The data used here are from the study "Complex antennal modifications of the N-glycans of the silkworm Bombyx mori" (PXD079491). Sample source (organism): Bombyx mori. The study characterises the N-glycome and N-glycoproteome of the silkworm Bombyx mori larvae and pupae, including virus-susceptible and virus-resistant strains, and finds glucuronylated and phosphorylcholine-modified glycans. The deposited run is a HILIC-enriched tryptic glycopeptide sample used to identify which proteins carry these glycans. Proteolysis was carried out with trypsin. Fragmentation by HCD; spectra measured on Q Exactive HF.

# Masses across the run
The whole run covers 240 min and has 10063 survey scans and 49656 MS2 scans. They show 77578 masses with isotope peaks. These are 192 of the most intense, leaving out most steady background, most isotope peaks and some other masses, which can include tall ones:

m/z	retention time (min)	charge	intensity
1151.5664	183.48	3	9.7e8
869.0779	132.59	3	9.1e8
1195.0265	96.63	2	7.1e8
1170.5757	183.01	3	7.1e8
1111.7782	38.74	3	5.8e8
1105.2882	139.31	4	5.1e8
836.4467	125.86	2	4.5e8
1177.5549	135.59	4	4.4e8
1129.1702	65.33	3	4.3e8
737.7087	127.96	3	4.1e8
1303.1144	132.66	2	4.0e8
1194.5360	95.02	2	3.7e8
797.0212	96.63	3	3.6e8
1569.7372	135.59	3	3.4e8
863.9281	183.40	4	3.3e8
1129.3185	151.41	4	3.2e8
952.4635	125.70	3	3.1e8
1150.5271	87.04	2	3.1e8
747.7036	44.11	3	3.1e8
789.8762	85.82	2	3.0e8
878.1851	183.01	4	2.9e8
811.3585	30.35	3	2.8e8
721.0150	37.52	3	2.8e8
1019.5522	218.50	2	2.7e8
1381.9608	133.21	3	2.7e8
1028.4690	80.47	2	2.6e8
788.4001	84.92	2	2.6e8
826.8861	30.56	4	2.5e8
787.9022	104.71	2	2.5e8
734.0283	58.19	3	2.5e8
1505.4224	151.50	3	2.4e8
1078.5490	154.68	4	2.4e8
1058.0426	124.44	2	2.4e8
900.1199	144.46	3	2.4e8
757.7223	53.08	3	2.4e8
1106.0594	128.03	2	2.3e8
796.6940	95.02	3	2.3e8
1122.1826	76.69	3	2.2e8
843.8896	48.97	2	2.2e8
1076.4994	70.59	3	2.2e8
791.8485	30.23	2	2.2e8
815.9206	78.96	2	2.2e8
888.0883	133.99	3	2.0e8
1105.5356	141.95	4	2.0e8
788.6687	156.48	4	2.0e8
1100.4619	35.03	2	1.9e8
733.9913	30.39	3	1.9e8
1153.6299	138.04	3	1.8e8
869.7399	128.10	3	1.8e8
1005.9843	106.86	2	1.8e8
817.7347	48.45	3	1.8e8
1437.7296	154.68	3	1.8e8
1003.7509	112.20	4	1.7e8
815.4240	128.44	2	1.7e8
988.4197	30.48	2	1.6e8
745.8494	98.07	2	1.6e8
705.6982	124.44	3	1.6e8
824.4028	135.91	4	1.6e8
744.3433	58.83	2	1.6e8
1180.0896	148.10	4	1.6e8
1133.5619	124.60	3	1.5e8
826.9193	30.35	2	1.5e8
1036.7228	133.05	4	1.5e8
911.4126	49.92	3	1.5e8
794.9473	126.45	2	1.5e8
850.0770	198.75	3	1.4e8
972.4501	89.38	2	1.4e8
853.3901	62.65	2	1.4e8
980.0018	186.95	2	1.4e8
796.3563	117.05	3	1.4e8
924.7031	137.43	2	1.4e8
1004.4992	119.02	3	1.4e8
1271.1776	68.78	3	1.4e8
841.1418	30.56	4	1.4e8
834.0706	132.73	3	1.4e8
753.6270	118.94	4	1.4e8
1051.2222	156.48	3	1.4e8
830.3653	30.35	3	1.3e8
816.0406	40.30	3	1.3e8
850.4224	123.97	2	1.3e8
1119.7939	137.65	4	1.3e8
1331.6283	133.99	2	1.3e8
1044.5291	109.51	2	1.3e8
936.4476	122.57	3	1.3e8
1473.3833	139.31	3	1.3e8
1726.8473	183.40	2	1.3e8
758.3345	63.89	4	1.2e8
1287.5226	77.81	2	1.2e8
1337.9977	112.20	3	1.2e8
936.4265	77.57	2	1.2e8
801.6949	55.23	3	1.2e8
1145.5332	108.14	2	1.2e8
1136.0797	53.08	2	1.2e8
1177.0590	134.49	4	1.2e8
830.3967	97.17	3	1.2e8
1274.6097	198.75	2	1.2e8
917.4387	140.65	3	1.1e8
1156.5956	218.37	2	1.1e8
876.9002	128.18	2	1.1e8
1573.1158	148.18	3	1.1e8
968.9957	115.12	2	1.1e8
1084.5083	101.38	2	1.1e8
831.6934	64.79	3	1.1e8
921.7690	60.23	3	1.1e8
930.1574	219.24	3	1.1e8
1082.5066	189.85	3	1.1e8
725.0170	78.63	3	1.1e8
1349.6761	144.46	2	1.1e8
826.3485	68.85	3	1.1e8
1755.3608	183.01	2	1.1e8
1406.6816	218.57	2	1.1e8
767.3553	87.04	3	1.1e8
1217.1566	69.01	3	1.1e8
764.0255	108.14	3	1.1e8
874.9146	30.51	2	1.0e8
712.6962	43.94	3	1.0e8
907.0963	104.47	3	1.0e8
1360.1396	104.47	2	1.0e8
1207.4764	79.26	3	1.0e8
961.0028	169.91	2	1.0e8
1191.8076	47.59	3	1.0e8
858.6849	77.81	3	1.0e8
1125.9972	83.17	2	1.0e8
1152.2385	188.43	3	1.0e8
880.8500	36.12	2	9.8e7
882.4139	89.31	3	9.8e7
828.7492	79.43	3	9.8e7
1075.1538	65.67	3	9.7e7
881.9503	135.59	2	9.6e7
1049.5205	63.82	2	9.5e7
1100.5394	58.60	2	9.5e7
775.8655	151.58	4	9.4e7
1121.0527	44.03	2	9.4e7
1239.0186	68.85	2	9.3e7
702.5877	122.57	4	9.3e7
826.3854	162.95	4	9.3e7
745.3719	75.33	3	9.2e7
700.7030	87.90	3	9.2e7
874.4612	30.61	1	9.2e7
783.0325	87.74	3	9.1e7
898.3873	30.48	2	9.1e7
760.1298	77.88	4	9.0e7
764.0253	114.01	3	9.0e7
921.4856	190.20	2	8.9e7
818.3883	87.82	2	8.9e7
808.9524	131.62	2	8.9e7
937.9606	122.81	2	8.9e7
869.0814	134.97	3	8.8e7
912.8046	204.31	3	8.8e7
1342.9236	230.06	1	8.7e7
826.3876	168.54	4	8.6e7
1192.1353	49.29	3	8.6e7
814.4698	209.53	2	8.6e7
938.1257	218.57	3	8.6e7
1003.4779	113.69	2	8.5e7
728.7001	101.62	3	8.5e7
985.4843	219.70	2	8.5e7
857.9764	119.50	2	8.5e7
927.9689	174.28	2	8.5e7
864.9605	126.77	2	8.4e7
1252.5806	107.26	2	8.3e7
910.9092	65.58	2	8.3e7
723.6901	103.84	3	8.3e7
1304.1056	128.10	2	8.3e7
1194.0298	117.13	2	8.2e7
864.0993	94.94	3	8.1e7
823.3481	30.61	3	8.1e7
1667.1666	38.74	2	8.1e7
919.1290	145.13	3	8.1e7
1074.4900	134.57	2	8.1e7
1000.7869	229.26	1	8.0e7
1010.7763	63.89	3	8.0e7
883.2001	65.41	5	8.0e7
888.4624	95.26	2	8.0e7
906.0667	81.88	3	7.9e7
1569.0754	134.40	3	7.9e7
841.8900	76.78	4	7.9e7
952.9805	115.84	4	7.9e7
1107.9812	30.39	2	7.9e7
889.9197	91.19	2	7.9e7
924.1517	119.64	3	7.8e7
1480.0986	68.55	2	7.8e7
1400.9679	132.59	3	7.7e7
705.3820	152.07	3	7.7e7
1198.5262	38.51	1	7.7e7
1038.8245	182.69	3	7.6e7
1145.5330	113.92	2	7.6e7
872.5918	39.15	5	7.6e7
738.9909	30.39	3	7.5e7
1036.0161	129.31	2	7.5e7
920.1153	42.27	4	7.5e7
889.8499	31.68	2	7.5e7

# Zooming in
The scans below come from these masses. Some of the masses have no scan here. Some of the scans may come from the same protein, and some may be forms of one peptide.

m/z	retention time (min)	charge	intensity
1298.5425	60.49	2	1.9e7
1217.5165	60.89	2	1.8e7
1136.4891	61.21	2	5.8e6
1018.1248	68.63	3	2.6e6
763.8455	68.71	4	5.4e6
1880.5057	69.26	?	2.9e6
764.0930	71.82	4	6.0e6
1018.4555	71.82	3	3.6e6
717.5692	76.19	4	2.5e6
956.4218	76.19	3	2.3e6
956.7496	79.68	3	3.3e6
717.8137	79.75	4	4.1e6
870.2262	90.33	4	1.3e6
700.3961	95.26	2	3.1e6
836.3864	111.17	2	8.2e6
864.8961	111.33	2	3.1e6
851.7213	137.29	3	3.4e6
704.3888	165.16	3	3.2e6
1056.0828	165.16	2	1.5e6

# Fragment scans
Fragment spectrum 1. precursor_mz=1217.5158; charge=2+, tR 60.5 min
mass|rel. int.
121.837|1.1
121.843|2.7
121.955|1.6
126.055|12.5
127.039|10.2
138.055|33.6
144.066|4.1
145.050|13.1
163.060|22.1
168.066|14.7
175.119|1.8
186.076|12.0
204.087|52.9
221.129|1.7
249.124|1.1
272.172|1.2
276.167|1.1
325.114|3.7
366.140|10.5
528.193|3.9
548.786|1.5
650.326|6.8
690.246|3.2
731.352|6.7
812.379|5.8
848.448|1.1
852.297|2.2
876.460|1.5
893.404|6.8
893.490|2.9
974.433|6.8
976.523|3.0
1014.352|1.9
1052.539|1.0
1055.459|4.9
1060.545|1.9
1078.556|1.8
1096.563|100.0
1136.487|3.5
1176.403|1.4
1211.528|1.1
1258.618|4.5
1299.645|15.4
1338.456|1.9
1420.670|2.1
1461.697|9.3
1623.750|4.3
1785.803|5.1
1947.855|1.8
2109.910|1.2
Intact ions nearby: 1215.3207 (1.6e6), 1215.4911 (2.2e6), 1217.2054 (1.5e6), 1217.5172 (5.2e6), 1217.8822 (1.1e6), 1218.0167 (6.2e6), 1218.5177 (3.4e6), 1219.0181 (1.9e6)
First choice: TFAAN[+1540.5285]ITR [90%]
Source protein: UDP-glucuronosyltransferase (UGT41A2, G9LPV3)
Labelled peaks: ox HexNAc fragment 138.055 | ox HexNAc fragment 144.066 | ox HexNAc-2H2O 168.066 | y1 175.119 | ox HexNAc-H2O 186.076 | ox HexNAc 204.087 | a2 221.129 | b2 249.124 | y2 276.167 | ox HexHexNAc 366.140 | ox Hex2HexNAc 528.193 | Y1(2+) 548.786 | Y2(2+) 650.326 | Y3(2+) 731.352 | Y4(2+) 812.379 | Y5(2+) 893.404 | Y0 893.490 | Y1 1096.563 | Y2 1299.645 | Y3 1461.697 | Y4 1623.750 | Y5 1785.803

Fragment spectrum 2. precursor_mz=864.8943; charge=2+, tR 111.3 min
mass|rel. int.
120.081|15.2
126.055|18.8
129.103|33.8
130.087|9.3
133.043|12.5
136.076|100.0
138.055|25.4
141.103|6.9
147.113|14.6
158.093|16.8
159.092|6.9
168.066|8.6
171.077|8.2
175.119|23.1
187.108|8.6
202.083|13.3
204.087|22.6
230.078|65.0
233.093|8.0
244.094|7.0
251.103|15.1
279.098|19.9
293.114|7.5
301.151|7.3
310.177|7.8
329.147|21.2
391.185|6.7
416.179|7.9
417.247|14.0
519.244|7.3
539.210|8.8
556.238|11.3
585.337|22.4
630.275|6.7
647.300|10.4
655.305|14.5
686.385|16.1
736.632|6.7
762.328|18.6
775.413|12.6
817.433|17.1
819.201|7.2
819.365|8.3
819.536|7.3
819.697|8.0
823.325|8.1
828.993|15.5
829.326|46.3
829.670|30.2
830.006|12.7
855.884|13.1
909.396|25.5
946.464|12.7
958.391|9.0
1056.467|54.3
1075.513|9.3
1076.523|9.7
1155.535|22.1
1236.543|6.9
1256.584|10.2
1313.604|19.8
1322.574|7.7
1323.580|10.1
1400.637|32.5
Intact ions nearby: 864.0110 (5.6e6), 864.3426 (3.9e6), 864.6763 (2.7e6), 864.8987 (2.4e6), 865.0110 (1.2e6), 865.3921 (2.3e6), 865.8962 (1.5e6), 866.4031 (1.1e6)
First choice: [+57.0215]-GDVSGTVFFDQQDEK [65%]; or another sequence or form [35%]
Source protein: Superoxide dismutase [Cu-Zn] (P82205), if the peptide is right
Labelled peaks: imm(F) 120.081 | y1-H2O 129.103 | y1-NH3 130.087 | y1 147.113 | a2 202.083 | b2 230.078 | a3 301.151 | b3 329.147 | y3 391.185 | b4 416.179 | y4 519.244 | b6-H2O 556.238 | y5-NH3 630.275 | y5 647.300 | b7-H2O 655.305 | y6 762.328 | precursor-H2O(2+) 855.884 | y7 909.396 | y8 1056.467 | y9 1155.535 | y10 1256.584 | y11 1313.604 | y12 1400.637

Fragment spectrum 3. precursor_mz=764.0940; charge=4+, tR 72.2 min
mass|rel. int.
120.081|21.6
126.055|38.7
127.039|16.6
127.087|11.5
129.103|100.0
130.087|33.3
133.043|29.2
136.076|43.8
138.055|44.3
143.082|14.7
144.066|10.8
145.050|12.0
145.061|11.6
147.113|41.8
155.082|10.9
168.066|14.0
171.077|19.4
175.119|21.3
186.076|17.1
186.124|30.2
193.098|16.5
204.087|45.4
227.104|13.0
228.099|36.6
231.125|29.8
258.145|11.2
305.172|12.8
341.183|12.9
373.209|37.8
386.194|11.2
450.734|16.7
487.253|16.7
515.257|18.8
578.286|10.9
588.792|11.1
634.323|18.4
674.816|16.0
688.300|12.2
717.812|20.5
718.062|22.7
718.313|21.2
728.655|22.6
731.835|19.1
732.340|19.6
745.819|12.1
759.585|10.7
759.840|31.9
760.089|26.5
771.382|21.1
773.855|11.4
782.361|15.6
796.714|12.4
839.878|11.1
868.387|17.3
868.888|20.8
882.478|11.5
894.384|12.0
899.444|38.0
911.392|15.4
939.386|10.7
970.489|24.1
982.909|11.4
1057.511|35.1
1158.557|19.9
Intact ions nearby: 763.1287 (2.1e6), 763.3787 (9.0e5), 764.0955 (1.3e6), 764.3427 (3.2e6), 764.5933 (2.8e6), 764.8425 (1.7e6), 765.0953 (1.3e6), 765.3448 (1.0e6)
First choice: GKHGFHVHEFGDNTN[+0.9840]GC[+57.0215]TSAGAHFNPEK [98%]
Source protein: Superoxide dismutase [Cu-Zn] (P82205)
Labelled peaks: imm(F) 120.081 | y1-H2O 129.103 | y1-NH3 130.087 | imm(C(cam)) 133.043 | y1 147.113 | b2 186.124 | PE internal 227.104 | y2-H2O 258.145 | b3-H2O 305.172 | y3 373.209 | y6(2+) 386.194 | b8(2+) 450.734 | y4 487.253 | b9(2+) 515.257 | b10(2+) 588.792 | y5 634.323 | b12(2+) 674.816 | y13(2+) 688.300 | y26(4+) 717.812 | y26(4+) 13C 718.062 | y26(4+) 13C2 718.313 | b13(2+) 731.835 | b13(2+) 13C 732.340 | y14(2+) 745.819 | precursor-H2O(4+) 759.585 | precursor-NH3(4+) 759.840 | precursor-NH3(4+) 13C 760.089 | y6 771.382 | b14-NH3(2+) 773.855 | b14(2+) 782.361 | b15(2+) 839.878 | b16(2+) 868.387 | b16(2+) 13C 868.888 | b25(3+) 894.384 | y8 899.444 | y18(2+) 939.386 | y10 1057.511 | y11 1158.557

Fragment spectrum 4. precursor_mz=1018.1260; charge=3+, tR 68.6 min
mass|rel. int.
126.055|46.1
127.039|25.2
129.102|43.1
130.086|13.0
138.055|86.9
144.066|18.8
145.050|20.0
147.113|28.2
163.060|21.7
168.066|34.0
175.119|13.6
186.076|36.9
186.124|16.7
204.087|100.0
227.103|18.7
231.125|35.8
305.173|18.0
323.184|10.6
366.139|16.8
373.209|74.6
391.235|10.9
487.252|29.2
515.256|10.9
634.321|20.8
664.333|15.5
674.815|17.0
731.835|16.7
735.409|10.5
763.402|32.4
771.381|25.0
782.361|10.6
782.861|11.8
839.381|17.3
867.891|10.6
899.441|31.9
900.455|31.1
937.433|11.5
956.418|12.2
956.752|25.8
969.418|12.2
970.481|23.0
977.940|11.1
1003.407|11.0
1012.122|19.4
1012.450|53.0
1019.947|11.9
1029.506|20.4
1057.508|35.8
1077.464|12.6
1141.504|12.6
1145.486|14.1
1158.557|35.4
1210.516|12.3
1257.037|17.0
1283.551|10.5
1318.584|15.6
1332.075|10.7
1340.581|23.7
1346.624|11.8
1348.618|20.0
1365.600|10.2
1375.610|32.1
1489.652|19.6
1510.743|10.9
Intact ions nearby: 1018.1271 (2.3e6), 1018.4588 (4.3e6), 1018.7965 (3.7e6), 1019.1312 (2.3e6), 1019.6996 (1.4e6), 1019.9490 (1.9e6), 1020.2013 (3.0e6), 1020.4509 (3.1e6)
Compared with scan 3, the neutral mass is about 0.99 Da lighter. Recurring here: that scan's y1, y3, y4, y5, y6, y8, y10 and y11. Shifted by that mass, divided by the ion's charge: scan 3's b15(2+) to 839.381, b16(2+) to 867.891.
First choice: GKHGFHVHEFGDNTNGC[+57.0215]TSAGAHFNPEK [99%]
Source protein: Superoxide dismutase [Cu-Zn] (P82205)
Labelled peaks: y1-H2O 129.102 | y1-NH3 130.086 | y1 147.113 | b2 186.124 | PE internal 227.103 | b3-H2O 305.173 | b3 323.184 | y3 373.209 | y4 487.252 | b9(2+) 515.256 | y5 634.321 | b6 664.333 | b12(2+) 674.815 | b13(2+) 731.835 | a7 735.409 | b7 763.402 | y6 771.381 | b14(2+) 782.361 | b14(2+) 13C 782.861 | b15(2+) 839.381 | b16(2+) 867.891 | y8 899.441 | b8 900.455 | y26(3+) 956.418 | y26(3+) 13C 956.752 | y9 970.481 | precursor-H2O(3+) 1012.122 | precursor-H2O(3+) 13C 1012.450 | b9 1029.506 | y10 1057.508 | b20(2+) 1077.464 | b22(2+) 1141.504 | y21(2+) 1145.486 | y11 1158.557 | b24(2+) 1283.551 | y12 1318.584 | b25-NH3(2+) 1332.075 | b25(2+) 1340.581 | b12 1348.618 | y25(2+) 1365.600 | y13 1375.610 | y14 1489.652

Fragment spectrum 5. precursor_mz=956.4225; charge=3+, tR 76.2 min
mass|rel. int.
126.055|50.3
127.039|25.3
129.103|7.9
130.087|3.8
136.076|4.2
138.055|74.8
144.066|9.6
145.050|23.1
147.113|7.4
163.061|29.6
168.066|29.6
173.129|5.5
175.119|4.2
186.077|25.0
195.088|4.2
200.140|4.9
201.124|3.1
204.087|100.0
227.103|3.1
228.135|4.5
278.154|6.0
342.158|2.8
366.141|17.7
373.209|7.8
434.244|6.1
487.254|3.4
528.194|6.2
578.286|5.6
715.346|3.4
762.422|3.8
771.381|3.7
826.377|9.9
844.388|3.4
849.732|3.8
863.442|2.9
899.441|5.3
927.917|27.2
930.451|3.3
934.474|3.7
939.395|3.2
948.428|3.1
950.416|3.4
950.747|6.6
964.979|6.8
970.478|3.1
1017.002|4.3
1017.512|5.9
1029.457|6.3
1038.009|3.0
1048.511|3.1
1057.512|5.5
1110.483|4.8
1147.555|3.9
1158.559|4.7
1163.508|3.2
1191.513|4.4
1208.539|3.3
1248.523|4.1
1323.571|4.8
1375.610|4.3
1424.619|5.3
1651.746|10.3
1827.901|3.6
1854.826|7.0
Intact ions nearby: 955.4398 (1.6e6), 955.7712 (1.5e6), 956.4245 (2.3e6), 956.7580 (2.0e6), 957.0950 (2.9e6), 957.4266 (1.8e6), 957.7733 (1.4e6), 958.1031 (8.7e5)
Relative to scan 4, the neutral mass is about 185.11 Da lighter. The peaks in common include that scan's y3, y4, y6, y8, y9, y10, y11 and y13. Moved by the same mass: scan 4's b7 to 578.286 (b5 here), b8 to 715.346 (b6 here), b9 to 844.388 (b7 here), b12 to 1163.508 (b10 here).
First choice: HGFHVHEFGDNTNGC[+57.0215]TSAGAHFNPEK [90%]
Source protein: Superoxide dismutase [Cu-Zn] (P82205)
Labelled peaks: y1-H2O 129.103 | y1-NH3 130.087 | y1 147.113 | b2 195.088 | b3 342.158 | y3 373.209 | y4 487.254 | b5 578.286 | b6 715.346 | y6 771.381 | b7-H2O 826.377 | b7 844.388 | y8 899.441 | precursor-H2O(3+) 950.416 | precursor-NH3(3+) 950.747 | y9 970.478 | y10 1057.512 | y11 1158.559 | b10 1163.508 | y13 1375.610

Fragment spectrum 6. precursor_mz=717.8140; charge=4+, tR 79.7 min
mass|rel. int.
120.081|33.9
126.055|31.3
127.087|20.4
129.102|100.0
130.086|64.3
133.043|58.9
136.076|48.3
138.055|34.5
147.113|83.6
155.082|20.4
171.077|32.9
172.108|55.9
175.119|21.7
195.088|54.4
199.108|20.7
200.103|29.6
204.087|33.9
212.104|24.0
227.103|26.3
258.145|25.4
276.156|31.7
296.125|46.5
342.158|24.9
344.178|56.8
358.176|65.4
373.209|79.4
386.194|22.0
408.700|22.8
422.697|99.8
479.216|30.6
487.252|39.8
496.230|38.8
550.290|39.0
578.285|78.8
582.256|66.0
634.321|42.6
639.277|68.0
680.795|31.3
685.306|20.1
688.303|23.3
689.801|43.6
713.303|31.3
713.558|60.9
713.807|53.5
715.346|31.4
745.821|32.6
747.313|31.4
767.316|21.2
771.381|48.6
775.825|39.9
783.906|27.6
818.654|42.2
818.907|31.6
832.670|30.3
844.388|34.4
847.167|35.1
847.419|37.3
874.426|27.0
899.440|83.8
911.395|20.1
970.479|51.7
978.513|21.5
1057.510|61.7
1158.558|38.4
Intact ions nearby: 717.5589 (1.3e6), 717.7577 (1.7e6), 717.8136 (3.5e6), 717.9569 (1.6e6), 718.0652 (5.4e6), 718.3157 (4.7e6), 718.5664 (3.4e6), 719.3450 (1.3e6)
Compared with scan 5, this peptide measures about 0.98 Da heavier. Recurring here: scan 5's y1, y3, y4, y6, y8, y9, y10 and y11.
First choice: HGFHVHEFGDNTN[+0.9840]GC[+57.0215]TSAGAHFNPEK [99%]
Source protein: Superoxide dismutase [Cu-Zn] (P82205)
Labelled peaks: imm(F) 120.081 | y1-H2O 129.102 | y1-NH3 130.086 | imm(C(cam)) 133.043 | y1 147.113 | b2 195.088 | PE-CO internal 199.108 | AGA internal 200.103 | NP internal 212.104 | PE internal 227.103 | y2-H2O 258.145 | y2 276.156 | b3 342.158 | b6(2+) 358.176 | y3 373.209 | y6(2+) 386.194 | b7(2+) 422.697 | b4 479.216 | y4 487.252 | b8(2+) 496.230 | a5 550.290 | b5 578.285 | b10(2+) 582.256 | y5 634.321 | b11(2+) 639.277 | b12-H2O(2+) 680.795 | y13(2+) 688.303 | b12(2+) 689.801 | precursor-H2O(4+) 713.303 | precursor-NH3(4+) 713.558 | precursor-NH3(4+) 13C 713.807 | b6 715.346 | y14(2+) 745.821 | b13(2+) 747.313 | b14-NH3(2+) 767.316 | y6 771.381 | b14(2+) 775.825 | b7 844.388 | y8 899.440 | y9 970.479 | y10 1057.510 | y11 1158.558

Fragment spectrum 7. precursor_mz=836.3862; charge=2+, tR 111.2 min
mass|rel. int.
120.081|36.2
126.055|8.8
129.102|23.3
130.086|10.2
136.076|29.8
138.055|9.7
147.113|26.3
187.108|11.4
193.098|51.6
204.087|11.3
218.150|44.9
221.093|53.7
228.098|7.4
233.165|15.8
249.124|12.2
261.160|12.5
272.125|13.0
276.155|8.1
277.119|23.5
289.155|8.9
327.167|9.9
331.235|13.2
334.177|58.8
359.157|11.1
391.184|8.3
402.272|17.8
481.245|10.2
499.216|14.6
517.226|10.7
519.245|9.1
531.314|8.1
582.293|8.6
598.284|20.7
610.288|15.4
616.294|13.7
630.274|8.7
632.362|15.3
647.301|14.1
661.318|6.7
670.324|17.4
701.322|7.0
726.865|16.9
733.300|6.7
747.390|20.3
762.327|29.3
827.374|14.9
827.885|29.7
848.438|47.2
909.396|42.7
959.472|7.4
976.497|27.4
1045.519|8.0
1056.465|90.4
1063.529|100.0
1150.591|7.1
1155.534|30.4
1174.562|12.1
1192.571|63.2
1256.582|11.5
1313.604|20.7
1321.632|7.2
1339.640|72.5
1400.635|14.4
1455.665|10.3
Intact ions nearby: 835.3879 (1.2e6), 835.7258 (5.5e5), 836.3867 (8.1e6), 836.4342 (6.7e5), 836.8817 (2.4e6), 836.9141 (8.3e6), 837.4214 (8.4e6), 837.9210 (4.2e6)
First choice: GDVSGTVFFDQQDEK [99%]
Source protein: Superoxide dismutase [Cu-Zn] (P82205)
Labelled peaks: imm(F) 120.081 | y1-H2O 129.102 | y1-NH3 130.086 | y1 147.113 | b3 272.125 | y2 276.155 | b4 359.157 | y3 391.184 | b6-H2O 499.216 | b6 517.226 | y4 519.245 | b7-H2O 598.284 | b7 616.294 | y5-NH3 630.274 | y5 647.301 | y6 762.327 | precursor-H2O(2+) 827.374 | y7 909.396 | y8 1056.465 | y9 1155.534 | y10 1256.582 | y11 1313.604 | y12 1400.635
Probable second peptide in the scan: GYIFESQTDTEAIAK (2+, m/z 836.92): y2 218.150 | b2 221.093 | y3 331.235 | b3 334.177 | y4 402.272 | b4 481.245 | y5 531.314 | b5 610.288 | y6 632.362 | y7 747.390 | y8 848.438 | y9 976.497 | y10 1063.529 | y11 1192.571 | y12 1339.640 | b13 1455.665

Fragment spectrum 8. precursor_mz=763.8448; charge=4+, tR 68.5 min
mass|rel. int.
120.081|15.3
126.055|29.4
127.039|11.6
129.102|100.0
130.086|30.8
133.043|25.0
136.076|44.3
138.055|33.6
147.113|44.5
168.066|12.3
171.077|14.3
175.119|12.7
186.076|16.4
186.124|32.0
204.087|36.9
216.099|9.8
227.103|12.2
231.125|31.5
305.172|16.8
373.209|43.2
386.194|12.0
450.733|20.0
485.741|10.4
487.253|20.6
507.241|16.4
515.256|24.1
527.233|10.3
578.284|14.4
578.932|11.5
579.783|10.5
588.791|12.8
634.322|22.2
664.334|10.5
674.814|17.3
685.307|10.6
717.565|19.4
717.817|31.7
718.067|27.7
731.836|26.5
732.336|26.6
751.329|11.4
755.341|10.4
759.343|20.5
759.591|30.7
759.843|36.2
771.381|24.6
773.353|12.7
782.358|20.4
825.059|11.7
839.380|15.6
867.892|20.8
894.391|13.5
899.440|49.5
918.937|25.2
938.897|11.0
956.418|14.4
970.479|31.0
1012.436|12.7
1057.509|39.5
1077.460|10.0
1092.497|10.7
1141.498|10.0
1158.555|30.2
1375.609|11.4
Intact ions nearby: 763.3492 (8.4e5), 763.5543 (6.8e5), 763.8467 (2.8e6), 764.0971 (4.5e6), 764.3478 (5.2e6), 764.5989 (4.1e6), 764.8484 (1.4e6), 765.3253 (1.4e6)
Same neutral mass as scan 4, at another charge and at about the same time. The peaks in common include that scan's y5, y6, y8, y9, y10, y11, y13 and y26(3+).
First choice: GKHGFHVHEFGDNTNGC[+57.0215]TSAGAHFNPEK [99%]
Source protein: Superoxide dismutase [Cu-Zn] (P82205)
Labelled peaks: imm(F) 120.081 | y1-H2O 129.102 | y1-NH3 130.086 | imm(C(cam)) 133.043 | y1 147.113 | b2 186.124 | NT internal 216.099 | PE internal 227.103 | b3-H2O 305.172 | y3 373.209 | y6(2+) 386.194 | b8(2+) 450.733 | y9(2+) 485.741 | y4 487.253 | b9(2+) 515.256 | b16(3+) 578.932 | y11(2+) 579.783 | b10(2+) 588.791 | y5 634.322 | b6 664.334 | b12(2+) 674.814 | y26(4+) 717.565 | y26(4+) 13C 717.817 | y26(4+) 13C2 718.067 | b13(2+) 731.836 | b13(2+) 13C 732.336 | precursor-H2O(4+) 759.343 | precursor-NH3(4+) 759.591 | precursor-NH3(4+) 13C 759.843 | y6 771.381 | b14-H2O(2+) 773.353 | b14(2+) 782.358 | b15(2+) 839.380 | b16(2+) 867.892 | y8 899.440 | y18(2+) 938.897 | y26(3+) 956.418 | y9 970.479 | y19(2+) 1012.436 | y10 1057.509 | b20(2+) 1077.460 | b22(2+) 1141.498 | y11 1158.555 | y13 1375.609

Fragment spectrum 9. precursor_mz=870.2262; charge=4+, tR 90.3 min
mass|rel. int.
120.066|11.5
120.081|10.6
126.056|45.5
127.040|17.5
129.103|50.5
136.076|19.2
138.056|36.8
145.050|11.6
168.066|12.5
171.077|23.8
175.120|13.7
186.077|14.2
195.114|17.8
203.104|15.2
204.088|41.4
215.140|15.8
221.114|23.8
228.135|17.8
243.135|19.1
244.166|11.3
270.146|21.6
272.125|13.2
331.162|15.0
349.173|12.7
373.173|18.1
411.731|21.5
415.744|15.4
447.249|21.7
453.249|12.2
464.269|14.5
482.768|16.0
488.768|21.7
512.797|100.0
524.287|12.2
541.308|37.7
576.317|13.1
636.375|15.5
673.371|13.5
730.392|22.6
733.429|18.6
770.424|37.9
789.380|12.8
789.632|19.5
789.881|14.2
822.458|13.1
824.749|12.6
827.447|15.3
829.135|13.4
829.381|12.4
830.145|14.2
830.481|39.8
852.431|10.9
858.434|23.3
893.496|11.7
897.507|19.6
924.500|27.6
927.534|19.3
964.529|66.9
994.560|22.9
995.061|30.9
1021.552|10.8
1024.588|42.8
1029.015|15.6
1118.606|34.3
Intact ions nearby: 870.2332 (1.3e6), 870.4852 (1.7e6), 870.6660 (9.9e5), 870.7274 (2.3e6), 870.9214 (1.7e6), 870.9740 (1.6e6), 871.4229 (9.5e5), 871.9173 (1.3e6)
First choice: unknown

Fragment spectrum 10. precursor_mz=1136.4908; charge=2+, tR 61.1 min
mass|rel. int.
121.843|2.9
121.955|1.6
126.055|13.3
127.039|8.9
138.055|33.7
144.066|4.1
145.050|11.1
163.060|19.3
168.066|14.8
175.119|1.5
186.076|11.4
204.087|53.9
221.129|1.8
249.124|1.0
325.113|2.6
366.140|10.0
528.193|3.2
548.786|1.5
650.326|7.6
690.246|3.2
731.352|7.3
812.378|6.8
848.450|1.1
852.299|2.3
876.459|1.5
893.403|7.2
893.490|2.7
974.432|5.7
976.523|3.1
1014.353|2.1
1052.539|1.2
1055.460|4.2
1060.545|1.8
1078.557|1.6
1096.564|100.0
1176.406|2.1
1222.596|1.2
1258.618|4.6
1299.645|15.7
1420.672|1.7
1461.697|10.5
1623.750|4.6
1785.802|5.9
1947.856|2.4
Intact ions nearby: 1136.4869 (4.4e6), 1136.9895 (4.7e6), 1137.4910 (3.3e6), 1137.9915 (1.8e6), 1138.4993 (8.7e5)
First choice: TFAAN[+1378.4757]ITR [90%]
Source protein: UDP-glucuronosyltransferase (UGT41A2, G9LPV3)
Labelled peaks: ox HexNAc fragment 138.055 | ox HexNAc fragment 144.066 | ox HexNAc-2H2O 168.066 | y1 175.119 | ox HexNAc-H2O 186.076 | ox HexNAc 204.087 | a2 221.129 | b2 249.124 | ox HexHexNAc 366.140 | ox Hex2HexNAc 528.193 | Y1(2+) 548.786 | Y2(2+) 650.326 | Y3(2+) 731.352 | Y4(2+) 812.378 | Y5(2+) 893.403 | Y0 893.490 | Y1 1096.564 | Y2 1299.645 | Y3 1461.697 | Y4 1623.750 | Y5 1785.802

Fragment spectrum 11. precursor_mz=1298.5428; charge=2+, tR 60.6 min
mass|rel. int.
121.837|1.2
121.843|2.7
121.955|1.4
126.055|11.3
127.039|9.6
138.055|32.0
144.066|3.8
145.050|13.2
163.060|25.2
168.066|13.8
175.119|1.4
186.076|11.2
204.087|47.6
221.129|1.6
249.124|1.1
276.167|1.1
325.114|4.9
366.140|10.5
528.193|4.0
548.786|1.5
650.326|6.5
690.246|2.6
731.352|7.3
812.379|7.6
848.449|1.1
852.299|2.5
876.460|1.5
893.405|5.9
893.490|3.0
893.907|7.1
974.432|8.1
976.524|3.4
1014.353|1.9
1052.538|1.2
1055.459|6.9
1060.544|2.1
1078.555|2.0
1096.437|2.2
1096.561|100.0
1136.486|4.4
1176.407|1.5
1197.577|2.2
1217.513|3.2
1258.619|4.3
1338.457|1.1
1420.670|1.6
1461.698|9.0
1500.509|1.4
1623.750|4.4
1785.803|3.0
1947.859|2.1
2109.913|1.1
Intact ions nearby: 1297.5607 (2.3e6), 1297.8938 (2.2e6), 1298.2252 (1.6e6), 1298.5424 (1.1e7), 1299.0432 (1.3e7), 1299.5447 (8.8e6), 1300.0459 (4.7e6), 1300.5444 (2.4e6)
First choice: TFAAN[+1702.5813]ITR [90%]
Source protein: UDP-glucuronosyltransferase (UGT41A2, G9LPV3)
Labelled peaks: ox HexNAc fragment 138.055 | ox HexNAc fragment 144.066 | ox HexNAc-2H2O 168.066 | y1 175.119 | ox HexNAc-H2O 186.076 | ox HexNAc 204.087 | a2 221.129 | b2 249.124 | y2 276.167 | ox HexHexNAc 366.140 | ox Hex2HexNAc 528.193 | Y1(2+) 548.786 | Y2(2+) 650.326 | Y3(2+) 731.352 | Y4(2+) 812.379 | Y5(2+) 893.405 | Y0 893.490 | Y5(2+) 13C 893.907 | Y1 1096.561 | Y3 1461.698 | Y4 1623.750 | Y5 1785.803

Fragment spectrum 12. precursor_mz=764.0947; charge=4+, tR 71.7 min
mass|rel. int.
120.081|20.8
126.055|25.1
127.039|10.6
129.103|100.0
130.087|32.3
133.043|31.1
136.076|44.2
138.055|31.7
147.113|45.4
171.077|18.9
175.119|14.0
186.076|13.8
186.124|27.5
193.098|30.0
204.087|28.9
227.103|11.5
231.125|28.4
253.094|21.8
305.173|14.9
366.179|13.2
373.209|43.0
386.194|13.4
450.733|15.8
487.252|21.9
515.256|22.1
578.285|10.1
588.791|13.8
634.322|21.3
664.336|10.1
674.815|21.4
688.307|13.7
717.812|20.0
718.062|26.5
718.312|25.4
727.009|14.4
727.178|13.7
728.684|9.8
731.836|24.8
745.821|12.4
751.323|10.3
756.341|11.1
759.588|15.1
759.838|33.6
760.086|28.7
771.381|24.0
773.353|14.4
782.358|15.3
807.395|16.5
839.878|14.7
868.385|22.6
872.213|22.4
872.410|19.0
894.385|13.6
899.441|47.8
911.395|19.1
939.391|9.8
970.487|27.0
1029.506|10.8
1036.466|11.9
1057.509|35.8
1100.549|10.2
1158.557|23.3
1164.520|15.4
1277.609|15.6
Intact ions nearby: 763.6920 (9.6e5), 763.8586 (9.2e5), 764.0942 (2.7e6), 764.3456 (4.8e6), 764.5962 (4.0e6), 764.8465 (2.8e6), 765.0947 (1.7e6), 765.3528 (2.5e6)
Same precursor as scan 3. Shared peaks include that scan's y6(2+), y8, y10, y11, y13(2+), y14(2+), y18(2+) and y26(4+).
First choice: GKHGFHVHEFGDNTN[+0.9840]GC[+57.0215]TSAGAHFNPEK [99%]
Source protein: Superoxide dismutase [Cu-Zn] (P82205)
Labelled peaks: imm(F) 120.081 | y1-H2O 129.103 | y1-NH3 130.087 | imm(C(cam)) 133.043 | y1 147.113 | b2 186.124 | PE internal 227.103 | b3-H2O 305.173 | VHE internal 366.179 | y3 373.209 | y6(2+) 386.194 | b8(2+) 450.733 | y4 487.252 | b9(2+) 515.256 | b10(2+) 588.791 | y5 634.322 | b6 664.336 | b12(2+) 674.815 | y13(2+) 688.307 | y26(4+) 717.812 | y26(4+) 13C 718.062 | y26(4+) 13C2 718.312 | b13(2+) 731.836 | y14(2+) 745.821 | precursor-H2O(4+) 759.588 | precursor-NH3(4+) 759.838 | precursor-NH3(4+) 13C 760.086 | y6 771.381 | b14-H2O(2+) 773.353 | b14(2+) 782.358 | b15(2+) 839.878 | b16(2+) 868.385 | b25(3+) 894.385 | y8 899.441 | y18(2+) 939.391 | b9 1029.506 | y10 1057.509 | y11 1158.557

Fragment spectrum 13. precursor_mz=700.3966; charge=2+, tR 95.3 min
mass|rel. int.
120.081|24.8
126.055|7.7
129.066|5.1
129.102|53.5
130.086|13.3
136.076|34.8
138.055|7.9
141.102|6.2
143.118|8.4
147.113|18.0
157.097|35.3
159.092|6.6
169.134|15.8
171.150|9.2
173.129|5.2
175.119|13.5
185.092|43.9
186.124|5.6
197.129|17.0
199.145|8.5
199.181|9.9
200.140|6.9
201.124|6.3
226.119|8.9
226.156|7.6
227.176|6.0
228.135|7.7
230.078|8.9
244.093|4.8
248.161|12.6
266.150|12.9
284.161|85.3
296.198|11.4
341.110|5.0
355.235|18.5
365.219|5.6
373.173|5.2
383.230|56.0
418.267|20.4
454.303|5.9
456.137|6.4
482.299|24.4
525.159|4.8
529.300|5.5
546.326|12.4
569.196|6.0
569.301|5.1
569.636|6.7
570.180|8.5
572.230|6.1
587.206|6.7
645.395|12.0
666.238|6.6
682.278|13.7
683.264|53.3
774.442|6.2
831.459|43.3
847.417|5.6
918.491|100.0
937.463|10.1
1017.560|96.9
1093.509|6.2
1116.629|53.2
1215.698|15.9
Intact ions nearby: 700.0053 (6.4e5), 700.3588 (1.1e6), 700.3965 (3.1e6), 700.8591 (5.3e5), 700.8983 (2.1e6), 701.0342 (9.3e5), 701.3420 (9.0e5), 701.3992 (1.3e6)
First choice: SPVVVSGEVQGLTK [99%]
Source protein: Superoxide dismutase [Cu-Zn] (P82205)
Labelled peaks: y1-H2O 129.102 | y1-NH3 130.086 | y1 147.113 | a2 157.097 | PV-CO internal 169.134 | VV-CO internal 171.150 | b2 185.092 | PV internal 197.129 | VV internal 199.145 | VQ-CO internal 200.140 | VQ internal 228.135 | y2 248.161 | b3-H2O 266.150 | b3 284.161 | PVV internal 296.198 | a4 355.235 | b4-H2O 365.219 | VSGE internal 373.173 | b4 383.230 | y4 418.267 | a5 454.303 | b5 482.299 | y5-NH3 529.300 | y5 546.326 | y6 645.395 | y7 774.442 | y8 831.459 | y9 918.491 | y10 1017.560 | y11 1116.629 | y12 1215.698

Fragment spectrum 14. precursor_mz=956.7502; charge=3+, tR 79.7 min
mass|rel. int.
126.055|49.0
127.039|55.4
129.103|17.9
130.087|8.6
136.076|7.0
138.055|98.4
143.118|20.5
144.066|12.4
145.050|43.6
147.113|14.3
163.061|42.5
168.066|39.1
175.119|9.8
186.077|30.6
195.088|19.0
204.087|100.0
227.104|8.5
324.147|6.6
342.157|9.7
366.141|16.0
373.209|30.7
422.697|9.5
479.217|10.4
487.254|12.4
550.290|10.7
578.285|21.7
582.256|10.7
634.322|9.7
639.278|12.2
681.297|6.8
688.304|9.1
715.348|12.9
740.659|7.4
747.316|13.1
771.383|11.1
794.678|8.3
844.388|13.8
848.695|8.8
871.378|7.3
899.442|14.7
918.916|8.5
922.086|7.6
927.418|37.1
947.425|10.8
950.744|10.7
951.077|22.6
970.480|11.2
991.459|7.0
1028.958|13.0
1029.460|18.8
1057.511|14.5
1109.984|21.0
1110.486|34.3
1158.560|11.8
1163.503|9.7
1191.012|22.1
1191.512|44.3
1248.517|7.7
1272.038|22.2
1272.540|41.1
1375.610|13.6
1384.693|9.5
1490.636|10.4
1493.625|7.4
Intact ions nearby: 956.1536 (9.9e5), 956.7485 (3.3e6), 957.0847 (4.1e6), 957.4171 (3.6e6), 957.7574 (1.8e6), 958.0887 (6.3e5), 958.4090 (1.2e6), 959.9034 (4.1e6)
Same neutral mass as scan 6, in a different charge state and at about the same time. The peaks in common include that scan's y4, y5, y6, y8, y9, y10, y11 and y13(2+).
First choice: HGFHVHEFGDNTN[+0.9840]GC[+57.0215]TSAGAHFNPEK [99%]
Source protein: Superoxide dismutase [Cu-Zn] (P82205)
Labelled peaks: y1-H2O 129.103 | y1-NH3 130.087 | y1 147.113 | b2 195.088 | b3-H2O 324.147 | b3 342.157 | y3 373.209 | b7(2+) 422.697 | b4 479.217 | y4 487.254 | a5 550.290 | b5 578.285 | b10(2+) 582.256 | y5 634.322 | b11(2+) 639.278 | y13(2+) 688.304 | b6 715.348 | b13(2+) 747.316 | y6 771.383 | b7 844.388 | y8 899.442 | precursor-H2O(3+) 950.744 | precursor-NH3(3+) 951.077 | y9 970.480 | b8 991.459 | y10 1057.511 | y11 1158.560 | b10 1163.503 | b23(2+) 1248.517 | y13 1375.610 | y14 1490.636 | b13 1493.625

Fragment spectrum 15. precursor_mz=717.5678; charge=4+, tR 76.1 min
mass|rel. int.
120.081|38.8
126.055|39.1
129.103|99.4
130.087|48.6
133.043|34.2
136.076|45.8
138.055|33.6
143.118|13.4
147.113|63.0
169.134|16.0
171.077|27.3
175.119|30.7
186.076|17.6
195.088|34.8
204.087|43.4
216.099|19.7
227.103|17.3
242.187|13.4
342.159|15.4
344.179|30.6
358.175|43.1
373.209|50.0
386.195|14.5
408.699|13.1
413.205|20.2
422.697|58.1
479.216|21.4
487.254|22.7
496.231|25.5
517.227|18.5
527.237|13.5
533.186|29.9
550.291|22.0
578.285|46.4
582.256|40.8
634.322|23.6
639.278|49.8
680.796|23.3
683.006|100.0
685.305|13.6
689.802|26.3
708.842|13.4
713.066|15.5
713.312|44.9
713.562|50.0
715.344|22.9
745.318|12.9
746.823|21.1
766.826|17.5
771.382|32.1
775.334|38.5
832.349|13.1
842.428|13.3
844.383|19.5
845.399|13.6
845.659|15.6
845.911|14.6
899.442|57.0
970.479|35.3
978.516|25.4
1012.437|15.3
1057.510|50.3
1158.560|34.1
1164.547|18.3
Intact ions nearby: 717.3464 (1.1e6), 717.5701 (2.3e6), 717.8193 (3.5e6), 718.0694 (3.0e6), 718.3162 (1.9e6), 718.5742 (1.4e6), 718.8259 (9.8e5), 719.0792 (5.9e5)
The same neutral mass as scan 5, at another charge and at about the same time. Recurring here: that scan's y1, y3, y4, y6, y8, y9, y10 and y11.
First choice: HGFHVHEFGDNTNGC[+57.0215]TSAGAHFNPEK [99%]
Source protein: Superoxide dismutase [Cu-Zn] (P82205)
Labelled peaks: imm(F) 120.081 | y1-H2O 129.103 | y1-NH3 130.087 | imm(C(cam)) 133.043 | y1 147.113 | b2 195.088 | NT internal 216.099 | PE internal 227.103 | b3 342.159 | b6(2+) 358.175 | y3 373.209 | y6(2+) 386.195 | b7(2+) 422.697 | b4 479.216 | y4 487.254 | b8(2+) 496.231 | b14(3+) 517.227 | a5 550.291 | b5 578.285 | b10(2+) 582.256 | y5 634.322 | b11(2+) 639.278 | b12-H2O(2+) 680.796 | b12(2+) 689.802 | precursor-H2O(4+) 713.066 | precursor-NH3(4+) 713.312 | precursor-NH3(4+) 13C 713.562 | b6 715.344 | b13(2+) 746.823 | b14-NH3(2+) 766.826 | y6 771.382 | b14(2+) 775.334 | b23(3+) 832.349 | b7 844.383 | y8 899.442 | y9 970.479 | y19(2+) 1012.437 | y10 1057.510 | y11 1158.560

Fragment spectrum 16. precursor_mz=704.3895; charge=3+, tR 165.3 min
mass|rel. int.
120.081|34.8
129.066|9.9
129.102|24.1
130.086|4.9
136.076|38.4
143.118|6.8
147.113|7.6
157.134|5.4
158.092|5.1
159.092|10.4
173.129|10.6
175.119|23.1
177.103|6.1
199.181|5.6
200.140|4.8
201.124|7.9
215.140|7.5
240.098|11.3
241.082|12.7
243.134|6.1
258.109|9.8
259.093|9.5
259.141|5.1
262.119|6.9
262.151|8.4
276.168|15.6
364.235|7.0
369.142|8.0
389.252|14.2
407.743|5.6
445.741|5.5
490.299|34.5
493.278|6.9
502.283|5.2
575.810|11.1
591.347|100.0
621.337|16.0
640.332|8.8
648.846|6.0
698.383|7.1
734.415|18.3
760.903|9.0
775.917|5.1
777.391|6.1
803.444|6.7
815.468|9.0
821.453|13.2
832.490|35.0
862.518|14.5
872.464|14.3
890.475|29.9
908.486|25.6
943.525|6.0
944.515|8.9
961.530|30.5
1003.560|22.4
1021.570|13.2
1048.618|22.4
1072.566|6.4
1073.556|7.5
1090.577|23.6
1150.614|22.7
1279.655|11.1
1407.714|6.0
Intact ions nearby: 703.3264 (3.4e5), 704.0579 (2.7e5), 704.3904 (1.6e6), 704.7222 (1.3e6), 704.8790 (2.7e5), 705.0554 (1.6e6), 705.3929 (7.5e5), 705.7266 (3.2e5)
First choice: ILHEQLSSIEEQLTTITR [99%]
Source protein: Dynamin-type G domain-containing protein (101737843, A0A8R2HSM9)
Labelled peaks: y1-NH3 158.092 | LS-CO internal 173.129 | y1 175.119 | a2 199.181 | LS internal 201.124 | LT internal 215.140 | EQ-H2O internal 240.098 | EE-H2O internal 241.082 | IE internal 243.134 | EQ internal 258.109 | EE internal 259.093 | y2-NH3 259.141 | y2 276.168 | b3 364.235 | y3 389.252 | y7-H2O(2+) 407.743 | b8-H2O(2+) 445.741 | y4 490.299 | b4 493.278 | b9-H2O(2+) 502.283 | b10(2+) 575.810 | y5 591.347 | b5 621.337 | b11(2+) 640.332 | precursor-H2O(3+) 698.383 | b6 734.415 | b13(2+) 760.903 | b7-H2O 803.444 | y7-NH3 815.468 | b7 821.453 | y7 832.490 | b8-H2O 890.475 | b8 908.486 | y8-H2O 943.525 | y8-NH3 944.515 | y8 961.530 | b9-H2O 1003.560 | b9 1021.570 | y9-H2O 1072.566 | y9-NH3 1073.556 | y9 1090.577 | b10 1150.614 | b11 1279.655 | b12 1407.714

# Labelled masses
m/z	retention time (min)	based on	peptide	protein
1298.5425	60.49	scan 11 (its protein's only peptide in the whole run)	TFAAN[+1702.5813]ITR	UGT41A2 (rests on one peptide)
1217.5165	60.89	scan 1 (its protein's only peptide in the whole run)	TFAAN[+1540.5285]ITR	UGT41A2 (rests on one peptide)
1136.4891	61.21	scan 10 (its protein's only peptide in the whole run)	TFAAN[+1378.4757]ITR	UGT41A2 (rests on one peptide)
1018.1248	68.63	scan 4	GKHGFHVHEFGDNTNGC[+57.0215]TSAGAHFNPEK	Superoxide dismutase [Cu-Zn] (P82205)
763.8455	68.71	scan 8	GKHGFHVHEFGDNTNGC[+57.0215]TSAGAHFNPEK	Superoxide dismutase [Cu-Zn] (P82205)
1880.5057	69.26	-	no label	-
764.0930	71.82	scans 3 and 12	GKHGFHVHEFGDNTN[+0.9840]GC[+57.0215]TSAGAHFNPEK	Superoxide dismutase [Cu-Zn] (P82205)
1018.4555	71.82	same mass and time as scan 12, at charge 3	GKHGFHVHEFGDNTN[+0.9840]GC[+57.0215]TSAGAHFNPEK	Superoxide dismutase [Cu-Zn] (P82205)
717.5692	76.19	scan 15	HGFHVHEFGDNTNGC[+57.0215]TSAGAHFNPEK	Superoxide dismutase [Cu-Zn] (P82205)
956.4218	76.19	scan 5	HGFHVHEFGDNTNGC[+57.0215]TSAGAHFNPEK	Superoxide dismutase [Cu-Zn] (P82205)
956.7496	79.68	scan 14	HGFHVHEFGDNTN[+0.9840]GC[+57.0215]TSAGAHFNPEK	Superoxide dismutase [Cu-Zn] (P82205)
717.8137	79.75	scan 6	HGFHVHEFGDNTN[+0.9840]GC[+57.0215]TSAGAHFNPEK	Superoxide dismutase [Cu-Zn] (P82205)
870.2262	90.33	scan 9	no label	-
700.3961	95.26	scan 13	SPVVVSGEVQGLTK	Superoxide dismutase [Cu-Zn] (P82205)
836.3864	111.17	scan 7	GDVSGTVFFDQQDEK	Superoxide dismutase [Cu-Zn] (P82205)
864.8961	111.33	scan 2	[+57.0215]-GDVSGTVFFDQQDEK (uncertain)	Superoxide dismutase [Cu-Zn] (P82205), if the peptide is right
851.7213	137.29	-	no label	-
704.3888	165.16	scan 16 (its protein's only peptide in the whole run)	ILHEQLSSIEEQLTTITR	Dynamin-type G domain-containing protein (A0A8R2HSM9) (rests on one peptide)
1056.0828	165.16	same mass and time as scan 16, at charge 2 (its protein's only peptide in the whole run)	ILHEQLSSIEEQLTTITR	Dynamin-type G domain-containing protein (A0A8R2HSM9) (rests on one peptide)

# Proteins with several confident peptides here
- Scans 3, 4, 5, 6, 7, 8, 12, 13, 14 and 15: 4 peptides of Superoxide dismutase [Cu-Zn] (P82205). These scans cover residues 11-67 of its 154 residues. Scan 2 may belong here too.